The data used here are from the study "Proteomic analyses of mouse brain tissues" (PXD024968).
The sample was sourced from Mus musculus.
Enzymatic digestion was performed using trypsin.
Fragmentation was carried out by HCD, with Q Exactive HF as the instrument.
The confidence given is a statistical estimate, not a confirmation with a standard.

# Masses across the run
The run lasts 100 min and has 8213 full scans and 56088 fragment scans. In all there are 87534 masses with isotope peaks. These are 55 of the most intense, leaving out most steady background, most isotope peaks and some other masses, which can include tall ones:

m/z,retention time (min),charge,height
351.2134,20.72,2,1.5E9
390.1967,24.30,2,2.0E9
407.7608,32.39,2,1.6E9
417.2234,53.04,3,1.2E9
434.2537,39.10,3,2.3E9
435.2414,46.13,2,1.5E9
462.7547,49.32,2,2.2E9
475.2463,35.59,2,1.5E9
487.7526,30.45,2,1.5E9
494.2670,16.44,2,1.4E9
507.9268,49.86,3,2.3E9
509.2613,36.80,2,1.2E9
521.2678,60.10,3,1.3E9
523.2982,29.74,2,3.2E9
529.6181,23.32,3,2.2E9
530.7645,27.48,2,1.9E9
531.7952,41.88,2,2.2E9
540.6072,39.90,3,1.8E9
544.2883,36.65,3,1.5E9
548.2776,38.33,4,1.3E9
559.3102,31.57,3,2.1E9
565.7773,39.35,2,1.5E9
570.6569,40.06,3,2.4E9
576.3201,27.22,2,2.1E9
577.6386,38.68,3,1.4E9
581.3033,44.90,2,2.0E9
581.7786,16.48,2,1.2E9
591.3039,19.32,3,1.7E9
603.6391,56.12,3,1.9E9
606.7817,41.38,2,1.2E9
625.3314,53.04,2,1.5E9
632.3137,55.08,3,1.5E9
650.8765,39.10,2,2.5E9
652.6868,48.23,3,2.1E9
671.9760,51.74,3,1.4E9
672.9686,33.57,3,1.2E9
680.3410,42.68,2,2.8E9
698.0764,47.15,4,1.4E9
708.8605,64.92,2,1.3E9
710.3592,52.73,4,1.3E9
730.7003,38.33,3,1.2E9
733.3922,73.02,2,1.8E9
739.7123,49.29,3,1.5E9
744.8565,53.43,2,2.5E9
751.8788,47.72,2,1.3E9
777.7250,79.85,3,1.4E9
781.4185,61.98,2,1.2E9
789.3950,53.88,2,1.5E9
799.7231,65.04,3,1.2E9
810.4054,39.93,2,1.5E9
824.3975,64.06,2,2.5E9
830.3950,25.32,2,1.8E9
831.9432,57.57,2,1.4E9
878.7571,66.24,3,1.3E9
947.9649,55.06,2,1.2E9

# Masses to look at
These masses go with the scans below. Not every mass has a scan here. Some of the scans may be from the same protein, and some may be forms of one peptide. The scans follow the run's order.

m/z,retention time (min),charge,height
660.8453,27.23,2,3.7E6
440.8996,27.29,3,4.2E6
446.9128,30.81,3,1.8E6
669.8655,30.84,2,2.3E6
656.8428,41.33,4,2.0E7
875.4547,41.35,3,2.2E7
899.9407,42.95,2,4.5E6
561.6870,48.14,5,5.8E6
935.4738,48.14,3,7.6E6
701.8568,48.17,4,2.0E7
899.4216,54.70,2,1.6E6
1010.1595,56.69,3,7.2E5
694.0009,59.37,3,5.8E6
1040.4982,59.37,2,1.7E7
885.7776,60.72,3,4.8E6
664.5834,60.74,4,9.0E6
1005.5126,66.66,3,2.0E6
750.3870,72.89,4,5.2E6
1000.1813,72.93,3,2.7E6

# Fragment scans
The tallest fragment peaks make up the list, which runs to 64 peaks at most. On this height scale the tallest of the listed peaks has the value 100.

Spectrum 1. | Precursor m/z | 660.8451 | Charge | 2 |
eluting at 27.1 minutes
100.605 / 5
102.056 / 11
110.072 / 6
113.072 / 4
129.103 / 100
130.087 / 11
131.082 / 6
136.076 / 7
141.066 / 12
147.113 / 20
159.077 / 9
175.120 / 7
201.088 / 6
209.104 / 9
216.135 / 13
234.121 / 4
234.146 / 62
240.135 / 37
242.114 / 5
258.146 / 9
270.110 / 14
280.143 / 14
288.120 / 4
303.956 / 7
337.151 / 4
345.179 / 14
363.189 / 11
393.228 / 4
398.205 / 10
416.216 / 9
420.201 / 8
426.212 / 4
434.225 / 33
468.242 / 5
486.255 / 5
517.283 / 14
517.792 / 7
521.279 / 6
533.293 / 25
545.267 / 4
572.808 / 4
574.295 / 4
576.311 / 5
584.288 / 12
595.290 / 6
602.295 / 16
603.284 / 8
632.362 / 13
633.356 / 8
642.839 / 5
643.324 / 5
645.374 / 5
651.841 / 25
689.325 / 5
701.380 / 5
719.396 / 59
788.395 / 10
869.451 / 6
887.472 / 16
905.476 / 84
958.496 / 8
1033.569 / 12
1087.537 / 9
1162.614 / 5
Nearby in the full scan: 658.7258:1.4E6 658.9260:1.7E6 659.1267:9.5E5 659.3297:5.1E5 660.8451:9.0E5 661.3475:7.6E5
Proposed peptides:
1. GTEKWSVVAESK (confidence 0.99)
Assigned peaks:
102.056,imm(E)
129.103,y1-H2O+
130.087,y1-NH3+
131.082,a2+
141.066,b2-H2O+
147.113,y1+
159.077,b2+
201.088,AE internal
216.135,y2-H2O+
234.146,y2+
240.135,EK-H2O internal
258.146,EK internal
270.110,b3-H2O+
288.120,b3+
345.179,y3-H2O+
363.189,y3+
398.205,b4-H2O+
416.216,b4+
434.225,y4+
517.283,y9++
533.293,y5+
572.808,y10-H2O++
584.288,b5-H2O+
602.295,b5+
632.362,y6+
651.841,p-H2O++
689.325,b6+
701.380,y7-H2O+
719.396,y7+
788.395,b7+
869.451,b8-H2O+
887.472,b8+
905.476,y8+
958.496,b9+
1033.569,y9+
1087.537,b10+
1162.614,y10+

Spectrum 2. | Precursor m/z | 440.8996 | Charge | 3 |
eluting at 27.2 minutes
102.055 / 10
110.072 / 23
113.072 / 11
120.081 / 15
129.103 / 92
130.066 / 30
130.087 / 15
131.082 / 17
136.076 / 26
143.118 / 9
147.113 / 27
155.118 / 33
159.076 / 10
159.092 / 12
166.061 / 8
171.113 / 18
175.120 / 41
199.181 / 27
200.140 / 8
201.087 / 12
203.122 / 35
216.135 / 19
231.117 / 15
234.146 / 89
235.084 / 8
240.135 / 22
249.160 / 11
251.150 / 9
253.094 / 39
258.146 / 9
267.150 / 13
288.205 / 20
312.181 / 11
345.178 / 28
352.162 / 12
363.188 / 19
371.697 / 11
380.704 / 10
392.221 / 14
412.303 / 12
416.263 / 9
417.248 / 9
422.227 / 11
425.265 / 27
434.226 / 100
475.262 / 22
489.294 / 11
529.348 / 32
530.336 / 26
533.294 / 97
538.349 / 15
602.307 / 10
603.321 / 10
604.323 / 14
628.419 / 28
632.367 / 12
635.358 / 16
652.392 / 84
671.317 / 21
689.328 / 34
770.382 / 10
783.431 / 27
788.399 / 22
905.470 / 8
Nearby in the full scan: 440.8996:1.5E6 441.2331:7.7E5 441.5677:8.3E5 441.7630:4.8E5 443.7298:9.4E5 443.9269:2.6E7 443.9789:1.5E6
Same neutral mass as scan 1, at another charge and at about the same time. The peaks in common include scan 1's b7+, y1+, y2+, y3+, y4+, y5+, y6+ and y8+.
Proposed peptides:
1. GTEKWSVVAESK (confidence 0.99)
Assigned peaks:
102.055,imm(E)
129.103,y1-H2O+
130.087,y1-NH3+
131.082,a2+
147.113,y1+
159.076,b2+
159.092,imm(W)
216.135,y2-H2O+
234.146,y2+
258.146,y5-H2O++
267.150,y5++
345.178,y3-H2O+
363.188,y3+
434.226,y4+
533.294,y5+
632.367,y6+
671.317,b6-H2O+
689.328,b6+
770.382,b7-H2O+
788.399,b7+
905.470,y8+
Further peaks fit a co-eluting peptide: DHVLGLAR, charge 2, m/z 440.76; its peaks: y1+ 175.120, b2+ 253.094, b3+ 352.162, y4+ 416.263, y5+ 529.348, y6+ 628.419

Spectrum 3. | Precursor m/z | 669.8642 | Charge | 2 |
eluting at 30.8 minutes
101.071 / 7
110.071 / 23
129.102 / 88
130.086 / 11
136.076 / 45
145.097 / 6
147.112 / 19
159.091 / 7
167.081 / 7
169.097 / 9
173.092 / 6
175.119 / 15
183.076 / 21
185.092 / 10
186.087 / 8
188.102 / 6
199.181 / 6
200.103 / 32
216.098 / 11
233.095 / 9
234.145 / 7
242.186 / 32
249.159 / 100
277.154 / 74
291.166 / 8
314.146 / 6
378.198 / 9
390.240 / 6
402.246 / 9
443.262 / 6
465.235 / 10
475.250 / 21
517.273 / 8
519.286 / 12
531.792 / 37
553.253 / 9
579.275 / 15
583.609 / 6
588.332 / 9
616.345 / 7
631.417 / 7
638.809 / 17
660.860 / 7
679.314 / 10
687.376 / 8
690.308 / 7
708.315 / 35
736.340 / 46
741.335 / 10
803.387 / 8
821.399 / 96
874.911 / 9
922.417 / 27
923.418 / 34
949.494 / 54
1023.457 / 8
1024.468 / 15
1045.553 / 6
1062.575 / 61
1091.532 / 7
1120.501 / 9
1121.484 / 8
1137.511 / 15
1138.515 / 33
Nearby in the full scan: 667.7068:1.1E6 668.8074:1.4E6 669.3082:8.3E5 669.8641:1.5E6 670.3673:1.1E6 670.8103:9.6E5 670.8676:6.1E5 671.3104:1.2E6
Proposed peptides:
1. YILKLENSSGSK (confidence 0.99)
Assigned peaks:
129.102,y1-H2O+
130.086,y1-NH3+
136.076,imm(Y)
147.112,y1+
234.145,y2+
242.186,LK internal
249.159,a2+
277.154,b2+
291.166,y3+
378.198,y4+
390.240,b3+
465.235,y5+
475.250,y9++
531.792,y10++
579.275,y6+
588.332,y11++
631.417,b5+
660.860,p-H2O++
690.308,y7-H2O+
708.315,y7+
803.387,y8-H2O+
821.399,y8+
949.494,y9+
1045.553,y10-NH3+
1062.575,y10+

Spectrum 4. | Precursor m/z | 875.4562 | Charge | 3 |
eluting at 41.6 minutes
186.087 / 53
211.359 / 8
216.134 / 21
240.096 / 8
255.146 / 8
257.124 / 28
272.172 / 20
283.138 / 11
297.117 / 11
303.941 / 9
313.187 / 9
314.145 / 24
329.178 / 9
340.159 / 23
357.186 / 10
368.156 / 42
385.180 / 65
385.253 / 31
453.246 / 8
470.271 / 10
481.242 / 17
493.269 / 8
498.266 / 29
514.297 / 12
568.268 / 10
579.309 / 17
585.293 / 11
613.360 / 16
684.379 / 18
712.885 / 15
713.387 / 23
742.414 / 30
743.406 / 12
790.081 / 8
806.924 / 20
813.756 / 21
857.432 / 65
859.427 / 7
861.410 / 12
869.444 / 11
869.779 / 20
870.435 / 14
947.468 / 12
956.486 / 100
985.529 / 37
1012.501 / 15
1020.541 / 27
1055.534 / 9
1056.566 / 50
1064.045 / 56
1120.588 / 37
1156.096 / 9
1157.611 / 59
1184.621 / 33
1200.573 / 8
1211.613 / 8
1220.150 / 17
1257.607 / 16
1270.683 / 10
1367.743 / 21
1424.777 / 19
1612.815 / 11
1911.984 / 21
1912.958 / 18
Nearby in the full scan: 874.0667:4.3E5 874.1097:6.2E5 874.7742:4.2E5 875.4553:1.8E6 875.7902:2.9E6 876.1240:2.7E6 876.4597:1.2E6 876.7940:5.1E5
Proposed peptides:
1. NAAGAISKPSDSTGPITAKDEVELPR (confidence 0.99)
Assigned peaks:
186.087,b2+
216.134,SK internal
240.096,b3-NH3+
255.146,y2-NH3+
257.124,b3+
272.172,y2+
297.117,b4-NH3+
313.187,SKP internal
314.145,b4+
329.178,GAIS internal
357.186,a5+
368.156,b5-NH3+
385.180,b5+
385.253,y3+
470.271,a6+
481.242,b6-NH3+
493.269,y8++
498.266,b6+
514.297,y4+
568.268,b7-NH3+
579.309,y10++
585.293,b7+
613.360,y5+
684.379,y12++
712.885,y13++
713.387,b8+
742.414,y6+
790.081,y23+++
806.924,y15++
813.756,y24+++
857.432,y7+
869.444,p-H2O+++
869.779,p-NH3+++
947.468,y18-H2O++
956.486,y18++
985.529,y8+
1012.501,b11+
1020.541,y19++
1055.534,y20-NH3++
1056.566,y9+
1064.045,y20++
1120.588,y21++
1156.096,y22++
1157.611,y10+
1184.621,y23++
1200.573,b13+
1211.613,y24-NH3++
1220.150,y24++
1257.607,b14+
1270.683,y11+
1367.743,y12+
1424.777,y13+
1911.984,y18+

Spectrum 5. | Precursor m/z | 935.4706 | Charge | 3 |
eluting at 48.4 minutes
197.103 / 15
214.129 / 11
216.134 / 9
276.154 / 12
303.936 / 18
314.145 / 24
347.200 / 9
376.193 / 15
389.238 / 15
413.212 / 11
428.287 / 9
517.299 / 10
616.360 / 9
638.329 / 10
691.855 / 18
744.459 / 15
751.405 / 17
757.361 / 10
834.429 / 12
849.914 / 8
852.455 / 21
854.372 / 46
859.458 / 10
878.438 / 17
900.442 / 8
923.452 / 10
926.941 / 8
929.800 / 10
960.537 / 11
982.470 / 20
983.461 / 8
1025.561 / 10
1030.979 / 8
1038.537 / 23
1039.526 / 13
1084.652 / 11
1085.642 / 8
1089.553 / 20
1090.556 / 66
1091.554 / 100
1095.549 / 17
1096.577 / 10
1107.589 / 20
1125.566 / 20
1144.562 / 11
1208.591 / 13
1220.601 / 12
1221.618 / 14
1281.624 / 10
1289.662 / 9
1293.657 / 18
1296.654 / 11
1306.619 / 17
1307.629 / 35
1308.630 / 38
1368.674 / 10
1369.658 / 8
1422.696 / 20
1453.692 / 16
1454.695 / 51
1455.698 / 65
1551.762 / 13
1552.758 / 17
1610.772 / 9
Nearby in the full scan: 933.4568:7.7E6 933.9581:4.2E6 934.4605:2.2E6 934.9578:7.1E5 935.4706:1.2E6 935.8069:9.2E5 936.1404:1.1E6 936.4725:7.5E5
Proposed peptides:
1. GRPTPEITWSKEEGEFTDKVQIEK (confidence 0.99)
Assigned peaks:
197.103,b2-NH3+
214.129,b2+
276.154,y2+
389.238,y3+
517.299,y4+
616.360,y5+
638.329,b6+
691.855,b12++
744.459,y6+
751.405,b7+
852.455,b8+
929.800,p-NH3+++
960.537,y8+
1030.979,b18++
1038.537,b9+
1107.589,y9+
1125.566,b10+
1144.562,b20++
1208.591,b21++
1293.657,y11+
1422.696,y12+
1551.762,y13+
1552.758,y13+ 13C
Further peaks fit a co-eluting peptide: DSVSLSWLKPEHDGGSR, charge 2, m/z 935.46; its peaks: y4+ 376.193, y8+ 854.372, y9+ 982.470, y10+ 1095.549, y11+ 1281.624

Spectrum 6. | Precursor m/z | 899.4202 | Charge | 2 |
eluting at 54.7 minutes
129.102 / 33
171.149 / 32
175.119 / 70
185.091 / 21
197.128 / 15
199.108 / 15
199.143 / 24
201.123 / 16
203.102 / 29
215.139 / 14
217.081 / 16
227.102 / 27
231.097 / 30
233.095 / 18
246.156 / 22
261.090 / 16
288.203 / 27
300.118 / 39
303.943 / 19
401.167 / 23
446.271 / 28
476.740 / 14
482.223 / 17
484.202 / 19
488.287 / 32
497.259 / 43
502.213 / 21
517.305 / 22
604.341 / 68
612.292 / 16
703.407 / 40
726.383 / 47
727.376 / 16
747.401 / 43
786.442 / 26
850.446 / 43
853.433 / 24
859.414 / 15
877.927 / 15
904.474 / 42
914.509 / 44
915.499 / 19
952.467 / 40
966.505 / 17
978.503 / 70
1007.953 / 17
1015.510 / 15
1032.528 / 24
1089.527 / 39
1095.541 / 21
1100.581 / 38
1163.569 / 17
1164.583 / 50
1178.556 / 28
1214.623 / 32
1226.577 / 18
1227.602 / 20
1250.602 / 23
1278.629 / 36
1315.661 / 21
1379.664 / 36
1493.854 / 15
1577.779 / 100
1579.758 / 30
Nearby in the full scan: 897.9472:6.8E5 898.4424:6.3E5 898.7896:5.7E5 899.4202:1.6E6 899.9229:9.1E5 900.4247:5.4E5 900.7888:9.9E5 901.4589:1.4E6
Proposed peptides:
1. DTTTTNWQM(ox)VSATVAR (confidence 0.90)
Assigned peaks:
175.119,y1+
217.081,b2+
246.156,y2+
300.118,b3-H2O+
401.167,b4-H2O+
446.271,y4+
502.213,b5-H2O+
517.305,y5+
604.341,y6+
703.407,y7+
786.442,y8-CH4SO+
850.446,y8+
914.509,y9-CH4SO+
978.503,y9+
1100.581,y10-CH4SO+
1164.583,y10+
1214.623,y11-CH4SO+
1278.629,y11+
1379.664,y12+

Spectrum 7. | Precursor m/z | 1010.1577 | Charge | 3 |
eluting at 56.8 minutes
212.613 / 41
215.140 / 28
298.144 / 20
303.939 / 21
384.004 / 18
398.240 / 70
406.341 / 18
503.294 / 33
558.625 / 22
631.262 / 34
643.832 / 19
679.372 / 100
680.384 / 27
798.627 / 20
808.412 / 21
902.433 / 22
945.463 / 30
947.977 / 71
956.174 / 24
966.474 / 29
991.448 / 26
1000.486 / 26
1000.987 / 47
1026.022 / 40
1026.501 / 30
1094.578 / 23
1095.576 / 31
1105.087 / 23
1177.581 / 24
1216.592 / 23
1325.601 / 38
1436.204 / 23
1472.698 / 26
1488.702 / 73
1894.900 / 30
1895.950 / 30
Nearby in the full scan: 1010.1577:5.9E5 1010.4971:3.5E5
Proposed peptides:
1. VMAENEFGVGVPTETSDAVKASEPPSPPGK picked at isotope +1 (confidence 0.85)
2. VMAEN(deam)EFGVGVPTETSDAVKASEPPSPPGK (confidence 0.05)
Assigned peaks, taking the likeliest candidate:
398.240,y4+
679.372,y7+
808.412,y8+
947.977,y19++
966.474,y10+
1026.022,y21++
1094.578,y11+
1095.576,y11+ 13C
1177.581,y24++
1894.900,y19+

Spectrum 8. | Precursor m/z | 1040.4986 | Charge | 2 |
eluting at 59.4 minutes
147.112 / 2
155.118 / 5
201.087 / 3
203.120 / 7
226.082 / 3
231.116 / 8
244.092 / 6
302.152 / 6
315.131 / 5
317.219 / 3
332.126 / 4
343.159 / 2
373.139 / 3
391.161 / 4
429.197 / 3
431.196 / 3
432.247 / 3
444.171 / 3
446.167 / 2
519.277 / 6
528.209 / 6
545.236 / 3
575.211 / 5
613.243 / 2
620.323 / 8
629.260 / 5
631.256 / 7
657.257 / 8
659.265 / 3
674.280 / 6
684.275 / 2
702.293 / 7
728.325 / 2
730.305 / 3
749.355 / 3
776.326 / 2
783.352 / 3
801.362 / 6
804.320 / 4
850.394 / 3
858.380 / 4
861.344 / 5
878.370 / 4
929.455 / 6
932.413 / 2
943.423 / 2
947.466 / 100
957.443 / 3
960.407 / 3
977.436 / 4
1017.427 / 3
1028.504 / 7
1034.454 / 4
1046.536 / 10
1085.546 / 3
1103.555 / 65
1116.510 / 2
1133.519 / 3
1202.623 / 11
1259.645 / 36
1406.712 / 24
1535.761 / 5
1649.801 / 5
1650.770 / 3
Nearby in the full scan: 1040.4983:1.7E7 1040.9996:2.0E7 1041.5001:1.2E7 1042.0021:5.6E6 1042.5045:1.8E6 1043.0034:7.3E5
Proposed peptides:
1. VMAENEFGVGVPTETSDAVK (confidence 0.99)
Assigned peaks:
147.112,y1+
201.087,AE internal
203.120,a2+
226.082,EN-H2O internal
231.116,b2+
244.092,EN internal
302.152,b3+
315.131,AEN internal
317.219,y3+
332.126,MAE internal
391.161,NEF internal
429.197,PTET internal
431.196,b4+
432.247,y4+
444.171,AENE internal
446.167,MAEN internal
519.277,y5+
528.209,b5-NH3+
545.236,b5+
620.323,y6+
631.256,PTETSD internal
657.257,b6-NH3+
674.280,b6+
804.320,b7-NH3+
861.344,b8-NH3+
878.370,b8+
929.455,y9-H2O+
947.466,y9+
960.407,b9-NH3+
977.436,b9+
1017.427,b10-NH3+
1034.454,b10+
1046.536,y10+
1085.546,y11-H2O+
1103.555,y11+
1116.510,b11-NH3+
1133.519,b11+
1202.623,y12+
1259.645,y13+
1406.712,y14+
1535.761,y15+
1649.801,y16+

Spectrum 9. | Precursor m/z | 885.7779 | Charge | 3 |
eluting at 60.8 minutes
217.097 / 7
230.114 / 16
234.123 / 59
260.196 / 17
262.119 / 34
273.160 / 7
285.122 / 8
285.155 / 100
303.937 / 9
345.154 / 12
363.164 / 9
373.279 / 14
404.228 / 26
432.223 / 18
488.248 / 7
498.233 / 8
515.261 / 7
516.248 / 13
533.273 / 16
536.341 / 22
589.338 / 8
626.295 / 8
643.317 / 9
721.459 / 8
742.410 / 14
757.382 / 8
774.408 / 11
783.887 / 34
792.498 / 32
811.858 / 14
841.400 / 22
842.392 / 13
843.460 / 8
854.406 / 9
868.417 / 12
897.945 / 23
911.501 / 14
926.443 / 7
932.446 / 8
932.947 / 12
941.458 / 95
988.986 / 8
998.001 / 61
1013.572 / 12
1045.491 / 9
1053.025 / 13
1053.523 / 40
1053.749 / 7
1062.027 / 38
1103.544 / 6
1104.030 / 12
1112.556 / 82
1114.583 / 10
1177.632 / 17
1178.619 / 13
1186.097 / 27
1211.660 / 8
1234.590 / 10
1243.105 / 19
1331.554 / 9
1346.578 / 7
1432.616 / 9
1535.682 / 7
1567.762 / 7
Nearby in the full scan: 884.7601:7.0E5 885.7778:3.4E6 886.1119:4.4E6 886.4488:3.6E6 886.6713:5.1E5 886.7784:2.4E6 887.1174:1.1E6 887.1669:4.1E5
Proposed peptides:
1. GINFTQLSIDNC(cam)DRNDAGKYILK (confidence 0.99)
Assigned peaks:
230.114,TQ internal
234.123,NF-CO internal
260.196,y2+
262.119,NF internal
285.155,b3+
345.154,NFT-H2O internal
363.164,NFT internal
373.279,y3+
404.228,a4+
432.223,b4+
515.261,b5-H2O+
516.248,b5-NH3+
533.273,b5+
536.341,y4+
589.338,y10++
643.317,b6-H2O+
721.459,y6+
757.382,b7-NH3+
774.408,b7+
783.887,y13++
792.498,y7+
841.400,y14++
897.945,y15++
932.446,y16-H2O++
932.947,y16-NH3++
941.458,y16++
988.986,y17-H2O++
998.001,y17++
1053.025,y18-H2O++
1053.523,y18-NH3++
1062.027,y18++
1103.544,y19-H2O++
1104.030,y19-NH3++
1112.556,y19++
1186.097,y20++
1234.590,y21-NH3++
1243.105,y21++

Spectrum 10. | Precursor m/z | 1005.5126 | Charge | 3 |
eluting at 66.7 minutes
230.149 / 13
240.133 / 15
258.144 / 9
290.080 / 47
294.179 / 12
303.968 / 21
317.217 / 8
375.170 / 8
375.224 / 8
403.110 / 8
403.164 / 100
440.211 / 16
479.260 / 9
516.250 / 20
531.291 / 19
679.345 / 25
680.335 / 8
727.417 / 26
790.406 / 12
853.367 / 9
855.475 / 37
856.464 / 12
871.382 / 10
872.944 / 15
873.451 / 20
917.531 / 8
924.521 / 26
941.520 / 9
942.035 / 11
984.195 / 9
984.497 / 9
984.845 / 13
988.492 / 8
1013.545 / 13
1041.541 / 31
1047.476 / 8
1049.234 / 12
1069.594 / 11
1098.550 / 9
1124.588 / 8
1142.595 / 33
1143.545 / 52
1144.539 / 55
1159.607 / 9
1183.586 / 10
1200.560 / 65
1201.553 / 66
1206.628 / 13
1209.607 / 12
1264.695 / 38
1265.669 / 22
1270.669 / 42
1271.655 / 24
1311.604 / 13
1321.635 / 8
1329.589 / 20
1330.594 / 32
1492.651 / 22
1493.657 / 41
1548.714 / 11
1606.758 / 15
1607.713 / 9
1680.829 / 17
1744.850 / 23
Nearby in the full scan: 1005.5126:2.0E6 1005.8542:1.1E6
Proposed peptides:
1. RNEITLQWTKPVYDGGSM(ox)ITGYIVEK (confidence 0.90)
Assigned peaks:
258.144,y2-H2O+
375.224,y3+
727.417,b6+
855.475,b7+
872.944,b14++
873.451,b14++ 13C
1041.541,b8+
1124.588,b9-H2O+
1142.595,b9+
1206.628,y12-CH4SO+
1270.669,b10+
1548.714,y14+
1744.850,y16+

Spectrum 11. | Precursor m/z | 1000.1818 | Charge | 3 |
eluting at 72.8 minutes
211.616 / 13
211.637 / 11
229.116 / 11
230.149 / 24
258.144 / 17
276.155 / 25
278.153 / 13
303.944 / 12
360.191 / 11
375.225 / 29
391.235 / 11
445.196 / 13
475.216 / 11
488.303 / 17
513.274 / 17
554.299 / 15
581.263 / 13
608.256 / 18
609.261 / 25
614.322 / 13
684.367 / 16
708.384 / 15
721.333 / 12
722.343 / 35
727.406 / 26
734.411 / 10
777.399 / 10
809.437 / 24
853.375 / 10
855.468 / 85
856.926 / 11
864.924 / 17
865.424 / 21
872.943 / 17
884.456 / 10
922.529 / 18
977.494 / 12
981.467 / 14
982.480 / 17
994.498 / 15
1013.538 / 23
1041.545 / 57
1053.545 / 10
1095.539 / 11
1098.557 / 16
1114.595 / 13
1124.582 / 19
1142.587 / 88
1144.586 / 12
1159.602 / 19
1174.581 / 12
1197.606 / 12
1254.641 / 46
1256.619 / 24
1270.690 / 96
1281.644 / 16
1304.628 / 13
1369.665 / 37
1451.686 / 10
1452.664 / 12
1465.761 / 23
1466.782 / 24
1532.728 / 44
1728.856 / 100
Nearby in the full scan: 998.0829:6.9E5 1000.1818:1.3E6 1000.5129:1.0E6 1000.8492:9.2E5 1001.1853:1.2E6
Compared with scan 10, this peptide measures about 15.99 Da lighter. Shared peaks include scan 10's b6+, b7+, b8+, b9+, b10+, b14++ and y3+. Moved by the same mass: scan 10's y14+ to 1532.728, y16+ to 1728.856.
Proposed peptides:
1. RNEITLQWTKPVYDGGSMITGYIVEK (confidence 0.99)
Assigned peaks:
229.116,VE internal
230.149,TK internal
258.144,y2-H2O+
276.155,y2+
360.191,PVY internal
375.225,y3+
475.216,PVYD internal
488.303,y4+
513.274,b4+
614.322,b5+
684.367,b11++
708.384,y6+
727.406,b6+
809.437,y7+
855.468,b7+
864.924,y16++
865.424,y16++ 13C
872.943,b14++
922.529,y8+
994.498,p-NH3+++
1041.545,b8+
1053.545,y9+
1095.539,b19++
1114.595,a9+
1124.582,b9-H2O+
1142.587,b9+
1174.581,b21++
1197.606,y11+
1254.641,y12+
1270.690,b10+
1369.665,y13+
1466.782,b12+
1532.728,y14+
1728.856,y16+

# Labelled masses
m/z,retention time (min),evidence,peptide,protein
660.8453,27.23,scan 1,GTEKWSVVAESK,Ttn
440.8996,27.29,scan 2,GTEKWSVVAESK,Ttn
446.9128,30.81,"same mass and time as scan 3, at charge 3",YILKLENSSGSK,Ttn
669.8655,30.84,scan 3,YILKLENSSGSK,Ttn
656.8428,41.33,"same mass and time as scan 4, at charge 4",NAAGAISKPSDSTGPITAKDEVELPR,Ttn
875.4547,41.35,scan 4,NAAGAISKPSDSTGPITAKDEVELPR,Ttn
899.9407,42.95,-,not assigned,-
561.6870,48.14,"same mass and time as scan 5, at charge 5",GRPTPEITWSKEEGEFTDKVQIEK,Ttn
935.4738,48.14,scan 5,GRPTPEITWSKEEGEFTDKVQIEK,Ttn
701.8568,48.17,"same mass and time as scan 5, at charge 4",GRPTPEITWSKEEGEFTDKVQIEK,Ttn
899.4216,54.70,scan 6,DTTTTNWQM(ox)VSATVAR,Ttn
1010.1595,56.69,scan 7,VMAENEFGVGVPTETSDAVKASEPPSPPGK picked at isotope +1,Ttn
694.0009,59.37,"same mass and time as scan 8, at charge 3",VMAENEFGVGVPTETSDAVK,Ttn
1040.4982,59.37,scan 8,VMAENEFGVGVPTETSDAVK,Ttn
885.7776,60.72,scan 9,GINFTQLSIDNC(cam)DRNDAGKYILK,Ttn
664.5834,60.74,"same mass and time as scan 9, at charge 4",GINFTQLSIDNC(cam)DRNDAGKYILK,Ttn
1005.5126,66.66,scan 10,RNEITLQWTKPVYDGGSM(ox)ITGYIVEK,Ttn
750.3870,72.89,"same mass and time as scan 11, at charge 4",RNEITLQWTKPVYDGGSMITGYIVEK,Ttn
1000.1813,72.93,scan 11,RNEITLQWTKPVYDGGSMITGYIVEK,Ttn

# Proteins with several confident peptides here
- Scans 1, 2, 3, 4, 5, 6, 7, 8, 9, 10 and 11: 9 peptides of Titin (Ttn, A2ASS6). These scans cover residues 25323-25348, 25388-25413, 25839-25893, 25978-26007, 26044-26055 and 26235-26250 of its 35213 residues.